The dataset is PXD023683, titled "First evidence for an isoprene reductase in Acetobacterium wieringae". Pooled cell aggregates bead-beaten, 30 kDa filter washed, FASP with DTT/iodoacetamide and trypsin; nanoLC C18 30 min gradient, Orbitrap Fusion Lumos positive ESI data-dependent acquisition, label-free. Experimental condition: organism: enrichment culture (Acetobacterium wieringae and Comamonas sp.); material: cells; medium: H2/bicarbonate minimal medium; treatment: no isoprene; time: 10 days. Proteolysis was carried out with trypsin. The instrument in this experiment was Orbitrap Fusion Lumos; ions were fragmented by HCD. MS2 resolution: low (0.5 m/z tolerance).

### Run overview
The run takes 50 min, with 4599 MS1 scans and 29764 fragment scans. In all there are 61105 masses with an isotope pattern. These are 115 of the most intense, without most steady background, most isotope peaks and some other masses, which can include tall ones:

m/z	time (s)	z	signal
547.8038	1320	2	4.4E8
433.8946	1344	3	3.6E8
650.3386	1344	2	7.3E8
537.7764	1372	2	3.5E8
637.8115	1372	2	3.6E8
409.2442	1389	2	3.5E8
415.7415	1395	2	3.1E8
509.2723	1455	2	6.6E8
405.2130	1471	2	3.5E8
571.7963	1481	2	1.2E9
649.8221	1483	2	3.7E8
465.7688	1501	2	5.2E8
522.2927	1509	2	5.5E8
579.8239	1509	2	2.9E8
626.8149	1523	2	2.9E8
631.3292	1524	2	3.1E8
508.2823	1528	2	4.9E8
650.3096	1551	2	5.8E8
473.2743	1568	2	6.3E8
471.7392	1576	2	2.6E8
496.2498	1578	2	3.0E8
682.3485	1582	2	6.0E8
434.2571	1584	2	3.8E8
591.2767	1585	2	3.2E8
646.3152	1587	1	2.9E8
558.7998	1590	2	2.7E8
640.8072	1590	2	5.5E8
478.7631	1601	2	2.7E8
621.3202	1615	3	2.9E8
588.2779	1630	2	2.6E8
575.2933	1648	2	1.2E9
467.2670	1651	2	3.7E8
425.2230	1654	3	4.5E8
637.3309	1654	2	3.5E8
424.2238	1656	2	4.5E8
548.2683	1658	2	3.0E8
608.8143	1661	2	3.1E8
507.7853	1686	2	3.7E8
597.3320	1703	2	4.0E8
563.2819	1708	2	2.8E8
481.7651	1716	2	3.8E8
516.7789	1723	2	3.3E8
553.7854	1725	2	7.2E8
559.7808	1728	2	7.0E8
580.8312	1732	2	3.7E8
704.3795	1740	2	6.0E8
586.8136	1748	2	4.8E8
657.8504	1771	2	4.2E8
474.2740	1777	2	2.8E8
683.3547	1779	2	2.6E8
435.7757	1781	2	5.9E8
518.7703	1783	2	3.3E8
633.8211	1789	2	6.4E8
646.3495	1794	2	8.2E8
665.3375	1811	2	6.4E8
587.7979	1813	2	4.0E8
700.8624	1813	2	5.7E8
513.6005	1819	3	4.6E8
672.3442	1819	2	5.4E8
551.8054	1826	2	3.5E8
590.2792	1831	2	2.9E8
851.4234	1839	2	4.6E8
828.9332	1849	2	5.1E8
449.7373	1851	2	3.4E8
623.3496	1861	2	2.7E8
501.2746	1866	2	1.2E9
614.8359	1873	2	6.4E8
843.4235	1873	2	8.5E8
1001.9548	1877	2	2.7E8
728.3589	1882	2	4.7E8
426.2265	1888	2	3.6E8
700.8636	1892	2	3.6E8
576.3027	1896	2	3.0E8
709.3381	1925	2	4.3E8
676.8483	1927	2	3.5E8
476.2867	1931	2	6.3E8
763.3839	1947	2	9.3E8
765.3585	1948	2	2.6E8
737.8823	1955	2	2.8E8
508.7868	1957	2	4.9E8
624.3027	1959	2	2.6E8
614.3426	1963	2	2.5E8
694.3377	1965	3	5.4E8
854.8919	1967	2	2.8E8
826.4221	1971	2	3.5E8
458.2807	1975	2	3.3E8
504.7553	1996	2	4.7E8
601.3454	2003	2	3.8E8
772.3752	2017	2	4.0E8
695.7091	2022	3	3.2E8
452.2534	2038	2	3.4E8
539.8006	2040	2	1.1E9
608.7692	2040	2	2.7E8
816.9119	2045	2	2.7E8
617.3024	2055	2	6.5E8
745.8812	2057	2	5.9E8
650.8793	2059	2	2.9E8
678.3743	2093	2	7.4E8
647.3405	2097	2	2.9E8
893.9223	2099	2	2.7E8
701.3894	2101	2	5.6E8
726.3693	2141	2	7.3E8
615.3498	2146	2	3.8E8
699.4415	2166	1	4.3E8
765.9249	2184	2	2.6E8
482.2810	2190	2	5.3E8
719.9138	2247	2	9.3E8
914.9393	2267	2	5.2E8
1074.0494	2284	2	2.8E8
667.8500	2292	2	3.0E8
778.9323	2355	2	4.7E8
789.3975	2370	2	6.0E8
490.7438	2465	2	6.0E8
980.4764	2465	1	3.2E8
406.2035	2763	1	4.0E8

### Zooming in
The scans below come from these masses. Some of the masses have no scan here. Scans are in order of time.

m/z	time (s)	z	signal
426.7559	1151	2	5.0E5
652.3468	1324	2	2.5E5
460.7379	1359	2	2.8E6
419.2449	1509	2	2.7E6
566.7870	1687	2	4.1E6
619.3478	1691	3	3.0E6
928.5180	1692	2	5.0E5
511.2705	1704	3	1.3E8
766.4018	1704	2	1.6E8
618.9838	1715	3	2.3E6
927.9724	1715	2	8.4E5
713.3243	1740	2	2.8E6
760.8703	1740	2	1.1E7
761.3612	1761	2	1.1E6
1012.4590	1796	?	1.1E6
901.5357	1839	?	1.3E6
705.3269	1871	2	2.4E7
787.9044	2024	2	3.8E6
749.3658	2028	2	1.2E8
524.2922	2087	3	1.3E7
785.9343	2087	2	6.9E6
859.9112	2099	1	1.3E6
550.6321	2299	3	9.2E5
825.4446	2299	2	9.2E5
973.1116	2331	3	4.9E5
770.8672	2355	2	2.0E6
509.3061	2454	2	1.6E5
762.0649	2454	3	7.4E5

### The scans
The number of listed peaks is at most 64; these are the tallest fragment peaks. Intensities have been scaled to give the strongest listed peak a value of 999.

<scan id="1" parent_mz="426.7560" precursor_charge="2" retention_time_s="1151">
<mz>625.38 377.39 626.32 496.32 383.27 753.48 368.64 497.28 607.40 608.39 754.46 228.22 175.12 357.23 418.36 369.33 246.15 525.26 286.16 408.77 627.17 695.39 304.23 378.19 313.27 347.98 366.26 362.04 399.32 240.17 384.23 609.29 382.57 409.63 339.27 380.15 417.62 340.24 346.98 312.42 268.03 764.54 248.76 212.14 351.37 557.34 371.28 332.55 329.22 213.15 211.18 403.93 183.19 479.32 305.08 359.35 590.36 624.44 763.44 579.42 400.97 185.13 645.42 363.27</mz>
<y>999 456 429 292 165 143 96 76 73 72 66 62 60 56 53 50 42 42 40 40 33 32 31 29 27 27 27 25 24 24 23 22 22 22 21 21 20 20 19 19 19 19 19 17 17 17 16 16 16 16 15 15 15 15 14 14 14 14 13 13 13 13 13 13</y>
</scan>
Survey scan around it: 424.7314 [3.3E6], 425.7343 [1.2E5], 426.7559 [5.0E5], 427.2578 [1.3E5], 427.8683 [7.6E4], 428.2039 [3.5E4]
Proposed sequence: VKEIHAR (0.99)
Fragment assignments: y1 175.12; y2 246.15; y5^2+ 313.27; b3-H2O 339.27; b3 357.23; y3-NH3 366.26; y6-H2O^2+ or y6-NH3^2+ 368.64; y6^2+ 377.39; y3 383.27; y3 M+1 384.23; y4 496.32; y4 M+1 497.28; y5 625.38; y5 M+1 626.32; y6 753.48; y6 M+1 754.46

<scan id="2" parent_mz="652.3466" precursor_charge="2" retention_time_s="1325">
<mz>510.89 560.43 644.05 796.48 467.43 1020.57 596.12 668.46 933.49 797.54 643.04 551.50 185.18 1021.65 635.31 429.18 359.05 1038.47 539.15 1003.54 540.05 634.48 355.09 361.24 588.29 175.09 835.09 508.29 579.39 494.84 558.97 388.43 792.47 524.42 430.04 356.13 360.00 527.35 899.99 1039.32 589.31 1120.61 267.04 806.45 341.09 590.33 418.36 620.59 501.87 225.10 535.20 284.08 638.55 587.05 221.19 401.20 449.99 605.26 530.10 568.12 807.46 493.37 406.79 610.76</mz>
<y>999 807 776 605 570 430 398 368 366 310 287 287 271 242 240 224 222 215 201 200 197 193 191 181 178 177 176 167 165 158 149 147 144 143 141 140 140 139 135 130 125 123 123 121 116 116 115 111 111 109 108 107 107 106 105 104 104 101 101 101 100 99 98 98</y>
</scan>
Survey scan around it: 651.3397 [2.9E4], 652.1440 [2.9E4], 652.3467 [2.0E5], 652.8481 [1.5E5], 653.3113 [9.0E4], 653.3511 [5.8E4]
Proposed sequence: LAVSHQENHIR (0.99)
Fragment assignments: y1 175.09; b2 185.18; y7^2+ 467.43; b5 508.29; y8^2+ 510.89; y9^2+ 560.43; y10^2+ 596.12; y5 668.46; y6 796.48; y6 M+1 797.54; y7 933.49; y8-NH3 1003.54; y8 1020.57; y8 M+1 1021.65

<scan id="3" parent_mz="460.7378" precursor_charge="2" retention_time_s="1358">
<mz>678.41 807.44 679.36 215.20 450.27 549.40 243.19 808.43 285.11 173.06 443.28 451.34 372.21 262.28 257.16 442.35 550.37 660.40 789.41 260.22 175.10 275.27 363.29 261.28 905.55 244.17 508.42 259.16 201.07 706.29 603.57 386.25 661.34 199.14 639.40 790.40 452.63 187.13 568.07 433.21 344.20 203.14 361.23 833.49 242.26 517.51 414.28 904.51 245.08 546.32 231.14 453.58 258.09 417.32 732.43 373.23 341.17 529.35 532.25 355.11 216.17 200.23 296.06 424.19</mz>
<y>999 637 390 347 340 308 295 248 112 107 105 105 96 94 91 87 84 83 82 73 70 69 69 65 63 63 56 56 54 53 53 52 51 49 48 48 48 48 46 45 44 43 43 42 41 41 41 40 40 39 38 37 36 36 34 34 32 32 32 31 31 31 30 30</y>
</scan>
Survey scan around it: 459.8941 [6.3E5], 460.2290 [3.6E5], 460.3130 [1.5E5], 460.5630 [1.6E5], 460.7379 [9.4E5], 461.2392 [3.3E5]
Proposed sequence: IEEVSTSR (0.99)
Fragment assignments: y1 175.10; a2 215.20; b2 243.19; y2 262.28; a3 344.20; y3 363.29; b3 372.21; b3 M+1 373.23; y4-NH3 433.21; a4 443.28; y4 450.27; y4 M+1 451.34; y5 549.40; y5 M+1 550.37; y6-H2O 660.40; y6 678.41; y6 M+1 679.36; y7-H2O 789.41; y7 807.44; y7 M+1 808.43

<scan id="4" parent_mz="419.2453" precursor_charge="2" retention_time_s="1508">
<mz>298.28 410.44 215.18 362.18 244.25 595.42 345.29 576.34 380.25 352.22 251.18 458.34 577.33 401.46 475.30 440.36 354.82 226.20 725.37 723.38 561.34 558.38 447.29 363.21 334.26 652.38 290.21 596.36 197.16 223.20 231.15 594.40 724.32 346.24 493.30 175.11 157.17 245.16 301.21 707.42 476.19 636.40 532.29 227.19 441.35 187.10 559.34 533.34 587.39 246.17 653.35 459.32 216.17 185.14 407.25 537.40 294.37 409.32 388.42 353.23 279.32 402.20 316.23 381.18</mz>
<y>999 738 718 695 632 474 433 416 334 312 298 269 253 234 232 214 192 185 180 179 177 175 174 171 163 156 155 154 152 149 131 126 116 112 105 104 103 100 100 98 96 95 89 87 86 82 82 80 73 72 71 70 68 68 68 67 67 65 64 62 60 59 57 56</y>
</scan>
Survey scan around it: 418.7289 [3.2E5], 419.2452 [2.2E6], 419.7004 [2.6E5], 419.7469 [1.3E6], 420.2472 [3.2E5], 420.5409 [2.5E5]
Proposed sequence: EIHLTPK (0.98)
Fragment assignments: a2 215.18; y2-H2O or b2-NH3 226.20; y2 244.25; y5^2+ 298.28; y3 345.29; a3 352.22; y6^2+ 354.82; b3-H2O 362.18; b3-H2O M+1 363.21; b3 380.25; b3 M+1 381.18; precursor-H2O^2+ 410.44; y4-H2O 440.36; y4 458.34; y4 M+1 459.32; b4-H2O 475.30; b4-H2O M+1 476.19; b4 493.30; b5-H2O 576.34; b5 594.40; y5 595.42; y5 M+1 596.36

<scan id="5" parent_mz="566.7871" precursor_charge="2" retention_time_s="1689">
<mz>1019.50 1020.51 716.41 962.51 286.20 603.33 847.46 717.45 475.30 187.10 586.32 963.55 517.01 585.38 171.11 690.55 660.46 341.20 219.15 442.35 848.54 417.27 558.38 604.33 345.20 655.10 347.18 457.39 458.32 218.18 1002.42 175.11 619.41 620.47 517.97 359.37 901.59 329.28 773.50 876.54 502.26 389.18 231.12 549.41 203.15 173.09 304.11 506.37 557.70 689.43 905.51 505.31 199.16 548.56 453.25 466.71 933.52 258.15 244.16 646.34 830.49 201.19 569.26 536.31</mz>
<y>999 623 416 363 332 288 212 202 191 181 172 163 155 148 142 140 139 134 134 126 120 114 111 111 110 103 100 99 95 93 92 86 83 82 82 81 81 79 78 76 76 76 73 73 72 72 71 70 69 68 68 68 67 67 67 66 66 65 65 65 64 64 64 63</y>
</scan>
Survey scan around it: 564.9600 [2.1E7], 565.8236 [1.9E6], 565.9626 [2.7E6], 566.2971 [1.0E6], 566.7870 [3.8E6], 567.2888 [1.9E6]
Proposed sequence: IGDMLQQEAK (0.99)
Fragment assignments: b2 171.11; y2-NH3 201.19; y2 218.18; a3 258.15; b3 286.20; y3-H2O 329.28; y3 347.18; a4 389.18; b4 417.27; y4 475.30; a5 502.26; y5-NH3 586.32; y5 603.33; y5 M+1 604.33; y6 716.41; y6 M+1 717.45; y7-NH3 830.49; y7 847.46; y7 M+1 848.54; y8 962.51; y8 M+1 963.55; y9 1019.50; y9 M+1 1020.51

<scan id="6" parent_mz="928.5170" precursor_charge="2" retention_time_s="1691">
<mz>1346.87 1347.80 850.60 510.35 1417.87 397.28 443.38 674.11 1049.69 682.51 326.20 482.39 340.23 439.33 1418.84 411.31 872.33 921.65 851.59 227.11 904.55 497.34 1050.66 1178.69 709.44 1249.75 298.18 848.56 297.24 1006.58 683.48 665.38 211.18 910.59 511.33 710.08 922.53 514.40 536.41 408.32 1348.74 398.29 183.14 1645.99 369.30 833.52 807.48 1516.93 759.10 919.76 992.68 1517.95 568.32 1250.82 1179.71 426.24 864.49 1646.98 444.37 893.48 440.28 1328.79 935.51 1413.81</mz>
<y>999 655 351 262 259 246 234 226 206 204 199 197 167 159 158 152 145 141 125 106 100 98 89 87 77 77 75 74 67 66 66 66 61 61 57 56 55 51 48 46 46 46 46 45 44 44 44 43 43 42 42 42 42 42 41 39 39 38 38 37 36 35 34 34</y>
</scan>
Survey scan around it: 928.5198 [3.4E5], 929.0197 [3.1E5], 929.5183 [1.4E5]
Proposed sequence: LPEVAPAEGAAPAPAAPAKK (0.99)
Fragment assignments: a2 183.14; b2 211.18; b3 340.23; a4 411.31; b4 439.33; b4 M+1 440.28; y4 443.38; y4 M+1 444.37; a5 482.39; b5 510.35; b5 M+1 511.33; y5 514.40; y15^2+ 674.11; y7 682.51; y7 M+1 683.48; y16^2+ 709.44; y17^2+ 759.10; b8 807.48; y9-NH3 833.52; y9 850.60; y9 M+1 851.59; b9 864.49; y19^2+ 872.33; y10-NH3 904.55; precursor-H2O^2+ 919.76; y10 921.65; y10 M+1 922.53; b10 935.51; y11 992.68; b11 1006.58; y12 1049.69; y12 M+1 1050.66; y13 1178.69; y13 M+1 1179.71; y14 1249.75; y14 M+1 1250.82; y15-H2O 1328.79; y15 1346.87; y15 M+1 1347.80; b16 1413.81; y16 1417.87; y16 M+1 1418.84; y17 1516.93; y17 M+1 1517.95; y18 1645.99; y18 M+1 1646.98

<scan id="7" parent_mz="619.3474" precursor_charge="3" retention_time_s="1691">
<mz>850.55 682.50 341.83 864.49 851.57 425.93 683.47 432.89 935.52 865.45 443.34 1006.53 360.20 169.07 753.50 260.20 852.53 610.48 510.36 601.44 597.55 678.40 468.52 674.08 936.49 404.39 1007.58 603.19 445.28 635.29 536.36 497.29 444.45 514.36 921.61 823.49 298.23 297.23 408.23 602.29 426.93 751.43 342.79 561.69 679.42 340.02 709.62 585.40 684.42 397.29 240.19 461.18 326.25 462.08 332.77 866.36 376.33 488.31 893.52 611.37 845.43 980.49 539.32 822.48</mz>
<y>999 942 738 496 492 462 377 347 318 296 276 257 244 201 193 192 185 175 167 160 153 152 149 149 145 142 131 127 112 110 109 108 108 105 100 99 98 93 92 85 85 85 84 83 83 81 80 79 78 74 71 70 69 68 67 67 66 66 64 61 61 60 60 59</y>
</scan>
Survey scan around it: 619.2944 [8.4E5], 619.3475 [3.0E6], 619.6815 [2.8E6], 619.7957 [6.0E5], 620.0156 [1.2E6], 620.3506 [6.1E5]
The same neutral mass as scan 6, in a different charge state and at about the same time. The peaks in common include scan 6's b11, y4, y5, y7, y9, y10, y15^2+ and y16^2+.
Proposed sequence: LPEVAPAEGAAPAPAAPAKK (0.99)
Fragment assignments: y7^2+ 341.83; y9^2+ 425.93; b9^2+ 432.89; y4 443.34; y4 M+1 444.45; y10^2+ 461.18; b10^2+ 468.52; y11^2+ or y5-NH3 497.29; b5 510.36; y5 514.36; y6 585.40; y15^2+ 674.08; b7 678.40; b7 M+1 679.42; y7 682.50; y7 M+1 683.47; y16^2+ 709.62; y8 753.50; y18^2+ 823.49; y9 850.55; y9 M+1 851.57; b9 864.49; b9 M+1 865.45; y10 921.61; b10 935.52; b10 M+1 936.49; b11 1006.53; b11 M+1 1007.58

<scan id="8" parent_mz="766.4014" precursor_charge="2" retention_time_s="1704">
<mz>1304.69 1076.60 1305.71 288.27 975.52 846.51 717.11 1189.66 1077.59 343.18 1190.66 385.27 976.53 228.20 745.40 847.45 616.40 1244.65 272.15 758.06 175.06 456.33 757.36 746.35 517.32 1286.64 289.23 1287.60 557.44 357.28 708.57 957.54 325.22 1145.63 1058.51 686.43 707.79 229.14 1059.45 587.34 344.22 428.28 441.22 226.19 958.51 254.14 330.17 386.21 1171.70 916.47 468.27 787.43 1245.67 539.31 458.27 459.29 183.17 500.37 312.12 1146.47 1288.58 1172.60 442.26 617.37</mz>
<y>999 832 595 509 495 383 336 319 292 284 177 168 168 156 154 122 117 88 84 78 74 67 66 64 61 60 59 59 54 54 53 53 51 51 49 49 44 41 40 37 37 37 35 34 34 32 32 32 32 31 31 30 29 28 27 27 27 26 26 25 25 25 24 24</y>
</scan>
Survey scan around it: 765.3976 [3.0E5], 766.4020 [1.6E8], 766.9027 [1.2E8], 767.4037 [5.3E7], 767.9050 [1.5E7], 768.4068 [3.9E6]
Proposed sequence: VKDLTETEVNDLR (0.99)
Fragment assignments: y1 175.06; b2 228.20; y2 288.27; b3-H2O 325.22; b3 343.18; y3-H2O 385.27; a4 428.28; b4 456.33; y4-NH3 500.37; y4 517.32; b5 557.44; y5 616.40; y5 M+1 617.37; b6 686.43; y12^2+ 717.11; y6 745.40; y6 M+1 746.35; b7 787.43; y7 846.51; y7 M+1 847.45; b8 916.47; y8-H2O 957.54; y8 975.52; y8 M+1 976.53; y9-H2O 1058.51; y9 1076.60; y9 M+1 1077.59; y10-H2O 1171.70; y10 1189.66; y10 M+1 1190.66; b11 1244.65; b11 M+1 1245.67; y11-H2O 1286.64; y11 1304.69; y11 M+1 1305.71

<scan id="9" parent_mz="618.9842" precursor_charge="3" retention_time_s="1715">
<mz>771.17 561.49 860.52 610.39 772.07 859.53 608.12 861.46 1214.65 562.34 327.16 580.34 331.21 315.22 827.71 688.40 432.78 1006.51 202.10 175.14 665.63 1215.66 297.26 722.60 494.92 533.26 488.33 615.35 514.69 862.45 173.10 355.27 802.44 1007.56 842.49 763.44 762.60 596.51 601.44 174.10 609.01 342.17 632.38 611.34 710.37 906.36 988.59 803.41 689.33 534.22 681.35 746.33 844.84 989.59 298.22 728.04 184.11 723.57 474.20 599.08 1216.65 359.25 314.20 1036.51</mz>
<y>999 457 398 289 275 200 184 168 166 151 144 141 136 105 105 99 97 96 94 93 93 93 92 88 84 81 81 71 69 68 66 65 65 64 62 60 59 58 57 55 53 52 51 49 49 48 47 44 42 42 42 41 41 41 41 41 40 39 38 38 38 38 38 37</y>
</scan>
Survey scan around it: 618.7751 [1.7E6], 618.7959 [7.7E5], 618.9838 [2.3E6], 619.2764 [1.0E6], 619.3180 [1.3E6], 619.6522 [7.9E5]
Proposed sequence: NSIPNDPEKPMVTSGIR (0.99)
Fragment assignments: y3^2+ 173.10; y1 175.14; b2-H2O 184.11; b2 202.10; b3-H2O 297.26; b3 315.22; y3-H2O 327.16; y9^2+ 494.92; y5 533.26; y11^2+ 608.12; y6-NH3 615.35; y6 632.38; y12^2+ 665.63; a7 710.37; y13^2+ 722.60; y7 763.44; y14^2+ 771.17; y15^2+ 827.71; y8-H2O 842.49; y8 860.52; y8 M+1 861.46; y9 988.59; y11 1214.65; y11 M+1 1215.66

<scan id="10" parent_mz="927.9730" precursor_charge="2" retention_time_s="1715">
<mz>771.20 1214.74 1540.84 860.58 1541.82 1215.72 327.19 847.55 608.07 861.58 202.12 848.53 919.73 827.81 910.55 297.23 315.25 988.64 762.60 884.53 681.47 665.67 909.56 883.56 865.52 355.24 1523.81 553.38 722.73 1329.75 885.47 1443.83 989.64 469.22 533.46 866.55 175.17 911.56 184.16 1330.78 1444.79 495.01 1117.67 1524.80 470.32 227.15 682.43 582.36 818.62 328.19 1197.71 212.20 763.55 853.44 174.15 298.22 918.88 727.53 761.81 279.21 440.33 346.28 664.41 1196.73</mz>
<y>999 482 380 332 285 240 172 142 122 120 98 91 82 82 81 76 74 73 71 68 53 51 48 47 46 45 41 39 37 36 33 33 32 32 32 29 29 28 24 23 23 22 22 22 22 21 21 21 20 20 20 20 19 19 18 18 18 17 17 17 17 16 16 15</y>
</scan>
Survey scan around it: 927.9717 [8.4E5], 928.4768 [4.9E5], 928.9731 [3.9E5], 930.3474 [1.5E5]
Same neutral mass as scan 9, at another charge and at about the same time. The peaks in common include that scan's y5, y8, y9, y9^2+, y11, y11^2+, y14^2+ and y15^2+.
Proposed sequence: NSIPNDPEKPMVTSGIR (0.99)
Fragment assignments: a2 174.15; y1 175.17; b2-H2O 184.16; b2 202.12; b3-H2O 297.23; b3 315.25; y3-H2O 327.19; y9^2+ 495.01; y5 533.46; y11^2+ 608.07; y14^2+ 771.20; y15-H2O^2+ 818.62; y15^2+ 827.81; y8 860.58; y8 M+1 861.58; y9 988.64; y9 M+1 989.64; y10 1117.67; y11-H2O 1196.73; y11-NH3 1197.71; y11 1214.74; y11 M+1 1215.72; y12 1329.75; y12 M+1 1330.78; y13 1443.83; y13 M+1 1444.79; y14-NH3 1523.81; y14-NH3 M+1 1524.80; y14 1540.84; y14 M+1 1541.82

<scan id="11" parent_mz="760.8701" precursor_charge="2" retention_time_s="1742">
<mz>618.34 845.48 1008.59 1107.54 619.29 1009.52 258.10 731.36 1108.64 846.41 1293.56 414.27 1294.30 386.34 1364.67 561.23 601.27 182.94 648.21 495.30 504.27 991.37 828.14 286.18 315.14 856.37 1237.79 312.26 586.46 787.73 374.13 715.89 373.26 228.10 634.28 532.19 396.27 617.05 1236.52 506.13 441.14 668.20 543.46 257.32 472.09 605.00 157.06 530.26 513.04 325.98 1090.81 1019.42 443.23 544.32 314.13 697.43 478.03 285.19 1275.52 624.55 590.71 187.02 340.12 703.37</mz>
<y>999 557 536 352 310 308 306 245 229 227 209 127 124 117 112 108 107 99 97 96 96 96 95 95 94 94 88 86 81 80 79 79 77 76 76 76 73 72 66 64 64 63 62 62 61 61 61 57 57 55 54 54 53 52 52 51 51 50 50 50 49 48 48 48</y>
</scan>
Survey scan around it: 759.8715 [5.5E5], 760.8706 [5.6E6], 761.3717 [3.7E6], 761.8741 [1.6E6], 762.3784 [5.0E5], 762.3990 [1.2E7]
Proposed sequence: GVAGEVYNIGGNNEK (0.99)
Fragment assignments: b2 157.06; b3 228.10; a4 257.32; y2-H2O 258.10; b4 285.19; y3-NH3 373.26; a5 386.34; b5-H2O 396.27; b5 414.27; b6-H2O 495.30; y4 504.27; y5 561.23; y6-NH3 601.27; y6 618.34; y6 M+1 619.29; y7 731.36; y8 845.48; y8 M+1 846.41; y9 1008.59; y9 M+1 1009.52; y10 1107.54; y10 M+1 1108.64; y11 1236.52; y12 1293.56; y13 1364.67

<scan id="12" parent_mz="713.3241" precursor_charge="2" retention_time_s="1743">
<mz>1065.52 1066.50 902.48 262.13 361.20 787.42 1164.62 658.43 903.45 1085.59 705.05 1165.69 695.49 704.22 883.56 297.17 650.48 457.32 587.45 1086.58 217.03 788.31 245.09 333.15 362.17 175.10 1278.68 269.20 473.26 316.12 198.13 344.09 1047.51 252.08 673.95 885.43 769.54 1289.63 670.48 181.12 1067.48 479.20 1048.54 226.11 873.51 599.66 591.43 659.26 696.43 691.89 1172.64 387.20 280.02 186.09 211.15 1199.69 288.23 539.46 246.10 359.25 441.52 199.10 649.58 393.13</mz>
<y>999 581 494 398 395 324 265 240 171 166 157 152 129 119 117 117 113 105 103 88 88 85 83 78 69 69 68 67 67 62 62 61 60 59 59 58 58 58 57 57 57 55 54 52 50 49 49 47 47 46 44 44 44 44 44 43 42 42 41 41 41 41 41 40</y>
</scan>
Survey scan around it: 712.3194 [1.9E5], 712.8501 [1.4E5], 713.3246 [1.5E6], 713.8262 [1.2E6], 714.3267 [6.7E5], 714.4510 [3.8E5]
Proposed sequence: M(+15.99)NVYDEANNLAR (0.99)
Fragment assignments: y1 175.10; b2-NH3 245.09; b2 262.13; a3 333.15; b3-NH3 344.09; y3 359.25; b3 361.20; b3 M+1 362.17; y4 473.26; y5 587.45; y6 658.43; y6 M+1 659.26; precursor-H2O^2+ 704.22; y7-H2O 769.54; y7 787.42; y7 M+1 788.31; y8-NH3 885.43; y8 902.48; y8 M+1 903.45; y9-H2O 1047.51; y9 1065.52; y9 M+1 1066.50; b9 1067.48; y10 1164.62; y10 M+1 1165.69; y11 1278.68

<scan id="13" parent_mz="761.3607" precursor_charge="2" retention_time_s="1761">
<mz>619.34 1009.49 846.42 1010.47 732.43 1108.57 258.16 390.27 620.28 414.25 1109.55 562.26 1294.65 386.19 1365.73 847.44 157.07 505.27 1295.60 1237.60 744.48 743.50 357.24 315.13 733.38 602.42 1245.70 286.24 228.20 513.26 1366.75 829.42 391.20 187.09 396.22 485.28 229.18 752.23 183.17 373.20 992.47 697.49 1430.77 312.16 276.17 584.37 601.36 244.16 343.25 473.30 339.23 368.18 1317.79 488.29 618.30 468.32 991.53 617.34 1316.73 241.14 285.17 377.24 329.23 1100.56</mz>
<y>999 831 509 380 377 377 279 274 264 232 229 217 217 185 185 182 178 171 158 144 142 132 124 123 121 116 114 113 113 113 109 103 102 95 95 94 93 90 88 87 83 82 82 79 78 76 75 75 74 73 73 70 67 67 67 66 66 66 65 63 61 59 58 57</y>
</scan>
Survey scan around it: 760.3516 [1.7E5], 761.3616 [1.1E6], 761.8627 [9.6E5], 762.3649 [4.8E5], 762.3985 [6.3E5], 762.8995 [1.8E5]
Against scan 11, the neutral mass is about 0.98 Da heavier. The peaks in common include scan 11's b2, b3, b4 and b5.
Proposed sequence: GVAGEVYNIGGN(+0.98)NEK (0.75); else GVAGEVYNIGGNN(+0.98)EK (0.25)
Fragment assignments under the best match: b2 157.07; b3 228.20; y2-H2O 258.16; y2 276.17; b4 285.17; y3-NH3 373.20; a5 386.19; y3 390.27; y3 M+1 391.20; b5-H2O 396.22; b5 414.25; a6 485.28; y4-NH3 488.29; y4 505.27; b6 513.26; y5 562.26; y6-H2O 601.36; y6 619.34; y6 M+1 620.28; y7 732.43; y7 M+1 733.38; precursor-H2O^2+ 752.23; y8-NH3 829.42; y8 846.42; y8 M+1 847.44; y9-H2O 991.53; y9-NH3 992.47; y9 1009.49; y9 M+1 1010.47; y10 1108.57; y10 M+1 1109.55; y11 1237.60; y12 1294.65; y12 M+1 1295.60; y13 1365.73; y13 M+1 1366.75

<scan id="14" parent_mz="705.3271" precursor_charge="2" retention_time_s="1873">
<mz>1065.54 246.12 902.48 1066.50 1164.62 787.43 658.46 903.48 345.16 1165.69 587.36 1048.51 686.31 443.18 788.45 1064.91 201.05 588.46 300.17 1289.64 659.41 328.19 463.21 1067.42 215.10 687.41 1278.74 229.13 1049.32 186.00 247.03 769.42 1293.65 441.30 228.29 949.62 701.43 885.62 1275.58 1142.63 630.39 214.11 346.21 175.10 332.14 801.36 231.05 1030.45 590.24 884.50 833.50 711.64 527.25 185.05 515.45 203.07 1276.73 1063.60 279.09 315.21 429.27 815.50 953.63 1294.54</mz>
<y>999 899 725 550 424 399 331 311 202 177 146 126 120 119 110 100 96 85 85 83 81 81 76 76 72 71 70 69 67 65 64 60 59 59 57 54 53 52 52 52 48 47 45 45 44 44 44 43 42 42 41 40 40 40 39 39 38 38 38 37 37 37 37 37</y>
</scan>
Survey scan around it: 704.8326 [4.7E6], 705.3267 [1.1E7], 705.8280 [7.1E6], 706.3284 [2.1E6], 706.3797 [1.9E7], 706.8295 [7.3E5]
Relative to scan 12, this peptide measures about 15.99 Da lighter. Shared peaks include that scan's y1, y5, y6, y7, y8, y9, y10 and y11. Shifted by that mass: that scan's b3 to 345.16.
Proposed sequence: MNVYDEANNLAR (0.99)
Fragment assignments: y1 175.10; b2 or y2 246.12; b3-NH3 328.19; b3 345.16; y5 587.36; y6 658.46; y6 M+1 659.41; y7-H2O 769.42; y7 787.43; y7 M+1 788.45; y8-H2O 884.50; y8 902.48; y8 M+1 903.48; y9-NH3 1048.51; y9-NH3 M+1 1049.32; y9 1065.54; y9 M+1 1066.50; y10 1164.62; y10 M+1 1165.69; y11 1278.74

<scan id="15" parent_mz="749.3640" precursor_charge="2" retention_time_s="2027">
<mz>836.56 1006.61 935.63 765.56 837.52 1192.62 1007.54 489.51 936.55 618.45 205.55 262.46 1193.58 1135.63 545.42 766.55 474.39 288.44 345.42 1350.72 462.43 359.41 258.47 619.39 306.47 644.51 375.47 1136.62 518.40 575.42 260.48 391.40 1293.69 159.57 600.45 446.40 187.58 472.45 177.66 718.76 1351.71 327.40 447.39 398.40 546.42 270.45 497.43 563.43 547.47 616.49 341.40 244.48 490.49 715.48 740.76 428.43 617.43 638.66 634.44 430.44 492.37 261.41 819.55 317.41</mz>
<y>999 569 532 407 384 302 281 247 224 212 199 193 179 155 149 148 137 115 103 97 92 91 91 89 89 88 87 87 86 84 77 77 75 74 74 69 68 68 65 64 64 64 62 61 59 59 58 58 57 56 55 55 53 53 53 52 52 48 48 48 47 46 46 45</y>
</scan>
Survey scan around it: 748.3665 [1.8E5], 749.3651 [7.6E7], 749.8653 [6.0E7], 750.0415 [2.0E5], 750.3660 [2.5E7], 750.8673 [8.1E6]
Proposed sequence: FGTGEAVAFENIDK (0.99)
Fragment assignments: y2 262.46; b3-H2O 288.44; b3 306.47; b4-H2O 345.42; y3 375.47; y4-NH3 472.45; b5-H2O 474.39; y4 489.51; y4 M+1 490.49; b5 492.37; b6-H2O 545.42; b6-H2O M+1 546.42; b6 563.43; y5-H2O 600.45; y5 618.45; y5 M+1 619.39; a7 634.44; b7-H2O 644.51; b8-H2O 715.48; y6 765.56; y6 M+1 766.55; y7-NH3 819.55; y7 836.56; y7 M+1 837.52; y8 935.63; y8 M+1 936.55; y9 1006.61; y9 M+1 1007.54; y10 1135.63; y10 M+1 1136.62; y11 1192.62; y11 M+1 1193.58; y12 1293.69; y13 1350.72

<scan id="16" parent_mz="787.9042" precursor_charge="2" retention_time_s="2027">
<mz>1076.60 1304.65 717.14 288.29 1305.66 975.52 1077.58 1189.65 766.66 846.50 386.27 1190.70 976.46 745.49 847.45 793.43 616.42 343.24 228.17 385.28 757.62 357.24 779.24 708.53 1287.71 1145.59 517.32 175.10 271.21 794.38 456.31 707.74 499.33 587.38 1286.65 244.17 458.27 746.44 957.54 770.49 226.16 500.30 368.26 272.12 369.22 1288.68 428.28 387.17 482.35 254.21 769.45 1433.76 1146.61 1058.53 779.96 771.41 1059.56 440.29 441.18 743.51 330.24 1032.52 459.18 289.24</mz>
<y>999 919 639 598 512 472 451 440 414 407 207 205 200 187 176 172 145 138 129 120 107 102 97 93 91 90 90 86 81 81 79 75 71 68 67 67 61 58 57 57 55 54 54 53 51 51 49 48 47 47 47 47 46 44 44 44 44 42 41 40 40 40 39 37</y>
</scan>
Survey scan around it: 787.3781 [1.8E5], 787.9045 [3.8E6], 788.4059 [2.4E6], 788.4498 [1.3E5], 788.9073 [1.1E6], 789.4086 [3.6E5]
Compared with scan 8, the neutral mass is about 43.01 Da heavier. Recurring here: scan 8's y5, y6, y7, y8, y9, y10, y11 and y12^2+. Shifted by that mass: that scan's b2 to 271.21, b3 to 386.27, b11 to 1287.71.
Proposed sequence: (+43.01)-VKDLTETEVNDLR (0.85)
Fragment assignments: y1 175.10; b2-NH3 254.21; b2 271.21; y2 288.29; b3-H2O 368.26; y3-H2O 385.28; b3 386.27; b3 M+1 387.17; b4-NH3 482.35; y4 517.32; y5 616.42; y12^2+ 717.14; y6 745.49; y6 M+1 746.44; precursor-H2O^2+ 779.24; y7 846.50; y7 M+1 847.45; y8-H2O 957.54; y8 975.52; y8 M+1 976.46; y9 1076.60; y9 M+1 1077.58; y10 1189.65; y10 M+1 1190.70; y11-H2O 1286.65; b11 1287.71; b11 M+1 1288.68; y11 1304.65; y11 M+1 1305.66

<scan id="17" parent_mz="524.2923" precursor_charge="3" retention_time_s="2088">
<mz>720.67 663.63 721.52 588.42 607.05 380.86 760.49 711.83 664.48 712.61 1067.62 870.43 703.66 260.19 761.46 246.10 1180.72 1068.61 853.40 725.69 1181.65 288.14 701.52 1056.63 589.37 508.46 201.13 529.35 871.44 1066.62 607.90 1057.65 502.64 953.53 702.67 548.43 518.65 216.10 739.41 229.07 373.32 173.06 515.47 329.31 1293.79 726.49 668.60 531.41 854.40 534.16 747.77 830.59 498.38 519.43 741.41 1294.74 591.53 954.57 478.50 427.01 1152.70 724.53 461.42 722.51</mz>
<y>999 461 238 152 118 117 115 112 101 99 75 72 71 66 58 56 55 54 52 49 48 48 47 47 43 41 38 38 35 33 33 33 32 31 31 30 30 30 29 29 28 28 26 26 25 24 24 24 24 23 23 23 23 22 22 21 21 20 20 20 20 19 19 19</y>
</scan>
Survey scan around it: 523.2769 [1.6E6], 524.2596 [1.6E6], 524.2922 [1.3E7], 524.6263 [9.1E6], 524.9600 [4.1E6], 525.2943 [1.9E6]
Proposed sequence: MNLRPEEISQIIK (0.99)
Fragment assignments: b2-NH3 229.07; b2 246.10; y2 260.19; y3 373.32; y5 588.42; y5 M+1 589.37; y10^2+ 607.05; y11^2+ 663.63; y6 701.52; y12-NH3^2+ or y12-H2O^2+ 711.83; y12^2+ 720.67; b6 741.41; y7 830.59; b7-NH3 853.40; b7-NH3 M+1 854.40; b7 870.43; b7 M+1 871.44; y9 1056.63; y9 M+1 1057.65

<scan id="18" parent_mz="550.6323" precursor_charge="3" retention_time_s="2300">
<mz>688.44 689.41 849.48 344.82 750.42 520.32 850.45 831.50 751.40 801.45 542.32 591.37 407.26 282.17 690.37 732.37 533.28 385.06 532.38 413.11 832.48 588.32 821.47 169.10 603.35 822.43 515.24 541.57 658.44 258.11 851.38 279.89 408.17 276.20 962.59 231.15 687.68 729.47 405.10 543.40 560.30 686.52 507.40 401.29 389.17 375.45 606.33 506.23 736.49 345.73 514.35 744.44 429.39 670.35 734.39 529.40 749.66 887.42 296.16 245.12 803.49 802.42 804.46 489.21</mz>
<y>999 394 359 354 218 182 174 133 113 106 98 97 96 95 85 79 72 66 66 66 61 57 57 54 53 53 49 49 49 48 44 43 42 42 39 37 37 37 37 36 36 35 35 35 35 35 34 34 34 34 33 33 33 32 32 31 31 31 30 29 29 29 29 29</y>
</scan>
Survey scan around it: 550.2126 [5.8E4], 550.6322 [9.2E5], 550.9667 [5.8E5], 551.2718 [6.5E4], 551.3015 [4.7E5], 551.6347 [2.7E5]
Proposed sequence: DKYLTEVIPALMEK (0.99)
Fragment assignments: y2 276.20; y6^2+ 344.82; y7^2+ 401.29; y3 or b3 407.26; y4 or b4 520.32; y5 591.37; b5-H2O 603.35; y6 688.44; y6 M+1 689.41; b6-H2O 732.37; b6 750.42; b6 M+1 751.40; y7 801.45; y7 M+1 802.42; b7-H2O 831.50; b7 849.48; b7 M+1 850.45; b8 962.59

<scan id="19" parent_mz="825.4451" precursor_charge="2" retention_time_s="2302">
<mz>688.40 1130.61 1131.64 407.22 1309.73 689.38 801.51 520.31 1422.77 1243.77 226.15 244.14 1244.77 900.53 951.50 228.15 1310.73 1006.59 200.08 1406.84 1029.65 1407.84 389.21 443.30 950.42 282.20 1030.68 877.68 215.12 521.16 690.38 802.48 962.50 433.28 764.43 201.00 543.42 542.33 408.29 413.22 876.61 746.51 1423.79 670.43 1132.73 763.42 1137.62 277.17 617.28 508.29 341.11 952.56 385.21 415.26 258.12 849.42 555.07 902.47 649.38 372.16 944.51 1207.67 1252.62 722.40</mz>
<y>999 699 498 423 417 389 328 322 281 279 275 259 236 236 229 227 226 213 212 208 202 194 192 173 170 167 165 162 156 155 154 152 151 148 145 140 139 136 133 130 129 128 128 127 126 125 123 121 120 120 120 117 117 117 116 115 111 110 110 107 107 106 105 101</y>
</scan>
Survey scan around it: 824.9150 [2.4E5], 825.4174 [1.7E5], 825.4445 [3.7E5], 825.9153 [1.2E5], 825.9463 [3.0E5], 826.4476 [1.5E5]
The same neutral mass as scan 18, at another charge and at about the same time. Recurring here: scan 18's b7, b8, y6 and y7.
Proposed sequence: DKYLTEVIPALMEK (0.99)
Fragment assignments: b2-H2O 226.15; b2 244.14; b3-H2O or y3-H2O 389.21; y3 or b3 407.22; y4 or b4 520.31; y6-H2O 670.43; y6 688.40; y6 M+1 689.38; a6 722.40; y7 801.51; y7 M+1 802.48; b7 849.42; y8 900.53; b8-H2O 944.51; b8 962.50; y9 1029.65; y9 M+1 1030.68; y10 1130.61; y10 M+1 1131.64; y11 or b11 1243.77; y12 1406.84; y12 M+1 1407.84

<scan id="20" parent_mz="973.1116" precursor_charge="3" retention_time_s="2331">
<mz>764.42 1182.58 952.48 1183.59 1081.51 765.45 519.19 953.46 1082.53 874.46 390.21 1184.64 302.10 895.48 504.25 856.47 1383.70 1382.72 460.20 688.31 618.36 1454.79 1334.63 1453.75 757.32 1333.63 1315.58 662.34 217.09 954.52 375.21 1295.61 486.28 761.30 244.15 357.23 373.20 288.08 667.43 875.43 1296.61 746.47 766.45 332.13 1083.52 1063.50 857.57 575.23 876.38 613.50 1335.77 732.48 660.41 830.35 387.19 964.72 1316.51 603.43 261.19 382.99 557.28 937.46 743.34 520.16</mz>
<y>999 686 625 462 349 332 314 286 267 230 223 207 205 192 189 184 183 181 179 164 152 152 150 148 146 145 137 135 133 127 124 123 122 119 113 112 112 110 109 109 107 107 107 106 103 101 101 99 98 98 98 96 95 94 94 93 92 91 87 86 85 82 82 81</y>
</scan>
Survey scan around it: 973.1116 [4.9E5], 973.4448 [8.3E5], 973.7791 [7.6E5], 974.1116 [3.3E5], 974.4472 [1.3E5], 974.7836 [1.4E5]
Proposed sequence: IMGLSDASVSEDQMASITEGMPYEEVK (0.99)
Fragment assignments: a2 217.09; b3 302.10; y3-H2O 357.23; y3 375.21; y4-H2O 486.28; y4 504.25; a7 660.41; y5 or b13^2+ 667.43; b7 688.31; b8-H2O 757.32; y6 764.42; y6 M+1 765.45; b9-H2O 856.47; b9-H2O M+1 857.57; b9 874.46; b9 M+1 875.43; y7 895.48; y8 952.48; y8 M+1 953.46; y9 1081.51; y9 M+1 1082.53; y10 1182.58; y10 M+1 1183.59; y11 1295.61; y11 M+1 1296.61; b13-H2O 1315.58; b13-H2O M+1 1316.51; b13 1333.63; b13 M+1 1334.63; y12 1382.72; y12 M+1 1383.70; y13 1453.75; y13 M+1 1454.79

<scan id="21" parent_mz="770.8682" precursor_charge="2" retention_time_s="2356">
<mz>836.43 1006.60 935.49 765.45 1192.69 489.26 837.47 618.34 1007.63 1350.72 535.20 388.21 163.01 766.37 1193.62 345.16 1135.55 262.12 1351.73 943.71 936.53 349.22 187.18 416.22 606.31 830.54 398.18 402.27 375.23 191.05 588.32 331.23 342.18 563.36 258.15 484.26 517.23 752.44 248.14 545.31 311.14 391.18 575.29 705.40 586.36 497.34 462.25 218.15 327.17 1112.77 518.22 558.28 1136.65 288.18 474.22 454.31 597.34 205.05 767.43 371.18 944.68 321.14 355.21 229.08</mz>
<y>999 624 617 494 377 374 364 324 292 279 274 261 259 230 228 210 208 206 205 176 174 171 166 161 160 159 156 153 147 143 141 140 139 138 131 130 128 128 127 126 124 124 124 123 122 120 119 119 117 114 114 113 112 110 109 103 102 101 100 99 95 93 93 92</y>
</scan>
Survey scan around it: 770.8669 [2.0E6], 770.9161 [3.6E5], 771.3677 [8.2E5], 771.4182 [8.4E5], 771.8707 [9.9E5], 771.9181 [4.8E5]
Compared with scan 15, the neutral mass is about 43.01 Da heavier. Recurring here: scan 15's y5, y6, y7, y8, y9, y10, y11 and y13. Shifted by that mass: scan 15's b3 to 349.22, b5 to 535.20, b6 to 606.31.
Proposed sequence: (+43.01)-FGTGEAVAFENIDK (0.80)
Fragment assignments: b1 191.05; b2 248.14; y2 262.12; a3 321.14; b3-H2O 331.23; b3 349.22; y3 375.23; b4-H2O 388.21; y4 489.26; b5-H2O 517.23; b5 535.20; b6-H2O 588.32; b6 606.31; y5 618.34; b7 705.40; y6 765.45; y6 M+1 766.37; y7 836.43; y7 M+1 837.47; y8 935.49; y8 M+1 936.53; y9 1006.60; y9 M+1 1007.63; y10 1135.55; y10 M+1 1136.65; y11 1192.69; y11 M+1 1193.62; y13 1350.72; y13 M+1 1351.73

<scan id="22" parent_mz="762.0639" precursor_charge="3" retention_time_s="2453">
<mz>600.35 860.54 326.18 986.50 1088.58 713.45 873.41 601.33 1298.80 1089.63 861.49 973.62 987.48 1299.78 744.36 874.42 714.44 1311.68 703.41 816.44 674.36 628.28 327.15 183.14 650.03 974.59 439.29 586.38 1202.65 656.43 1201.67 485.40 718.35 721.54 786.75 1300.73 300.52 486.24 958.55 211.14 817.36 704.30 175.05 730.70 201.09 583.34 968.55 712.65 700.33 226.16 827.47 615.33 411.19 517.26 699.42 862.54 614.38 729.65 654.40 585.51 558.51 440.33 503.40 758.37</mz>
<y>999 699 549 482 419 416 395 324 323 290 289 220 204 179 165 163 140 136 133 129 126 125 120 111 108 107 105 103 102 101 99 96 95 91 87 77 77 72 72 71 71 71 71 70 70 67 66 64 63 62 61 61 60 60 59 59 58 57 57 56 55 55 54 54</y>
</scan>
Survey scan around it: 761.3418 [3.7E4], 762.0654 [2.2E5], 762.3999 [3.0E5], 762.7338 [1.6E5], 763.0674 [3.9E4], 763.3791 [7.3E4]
Proposed sequence: GIKDADSADIPLDIFLPQAER (0.99)
Fragment assignments: y1 175.05; y4 503.40; y5 or b6 600.35; y11^2+ 650.03; b13^2+ 656.43; y6 713.45; y6 M+1 714.44; b8 758.37; b15^2+ 786.75; y7 860.54; y7 M+1 861.49; b9 873.41; b9 M+1 874.42; b10-H2O 968.55; y8 973.62; y8 M+1 974.59; b10 986.50; b10 M+1 987.48; y9 1088.58; y9 M+1 1089.63; y10 1201.67; y11 1298.80; y11 M+1 1299.78; b13 1311.68

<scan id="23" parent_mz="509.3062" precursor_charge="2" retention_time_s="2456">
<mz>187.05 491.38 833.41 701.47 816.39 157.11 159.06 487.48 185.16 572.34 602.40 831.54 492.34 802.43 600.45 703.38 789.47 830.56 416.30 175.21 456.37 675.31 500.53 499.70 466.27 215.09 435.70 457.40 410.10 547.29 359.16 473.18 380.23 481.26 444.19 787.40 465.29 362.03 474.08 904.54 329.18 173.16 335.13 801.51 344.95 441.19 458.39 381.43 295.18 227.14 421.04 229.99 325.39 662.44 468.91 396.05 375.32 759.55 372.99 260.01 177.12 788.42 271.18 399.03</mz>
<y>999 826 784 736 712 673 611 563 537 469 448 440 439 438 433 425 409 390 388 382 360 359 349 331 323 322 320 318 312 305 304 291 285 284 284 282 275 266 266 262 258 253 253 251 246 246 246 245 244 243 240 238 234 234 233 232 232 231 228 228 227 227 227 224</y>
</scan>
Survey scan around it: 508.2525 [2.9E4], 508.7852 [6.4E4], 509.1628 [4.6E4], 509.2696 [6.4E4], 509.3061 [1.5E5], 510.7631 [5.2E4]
Proposed sequence: unknown

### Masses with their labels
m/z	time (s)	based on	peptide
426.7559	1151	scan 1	VKEIHAR
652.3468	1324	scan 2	LAVSHQENHIR
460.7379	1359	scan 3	IEEVSTSR
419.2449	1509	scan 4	EIHLTPK
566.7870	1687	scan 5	IGDMLQQEAK
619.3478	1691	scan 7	LPEVAPAEGAAPAPAAPAKK
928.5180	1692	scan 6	LPEVAPAEGAAPAPAAPAKK
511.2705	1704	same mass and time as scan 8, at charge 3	VKDLTETEVNDLR
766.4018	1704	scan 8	VKDLTETEVNDLR
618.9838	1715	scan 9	NSIPNDPEKPMVTSGIR
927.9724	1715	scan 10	NSIPNDPEKPMVTSGIR
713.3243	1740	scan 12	M(+15.99)NVYDEANNLAR
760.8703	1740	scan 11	GVAGEVYNIGGNNEK
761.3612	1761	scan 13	GVAGEVYNIGGN(+0.98)NEK (site uncertain)
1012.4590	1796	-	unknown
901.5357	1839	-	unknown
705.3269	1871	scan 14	MNVYDEANNLAR
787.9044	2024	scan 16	(+43.01)-VKDLTETEVNDLR
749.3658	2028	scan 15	FGTGEAVAFENIDK
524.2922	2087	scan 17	MNLRPEEISQIIK
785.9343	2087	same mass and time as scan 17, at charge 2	MNLRPEEISQIIK
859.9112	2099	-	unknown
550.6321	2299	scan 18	DKYLTEVIPALMEK
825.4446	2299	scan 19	DKYLTEVIPALMEK
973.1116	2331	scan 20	IMGLSDASVSEDQMASITEGMPYEEVK
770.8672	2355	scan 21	(+43.01)-FGTGEAVAFENIDK (uncertain)
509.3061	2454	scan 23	unknown
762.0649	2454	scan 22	GIKDADSADIPLDIFLPQAER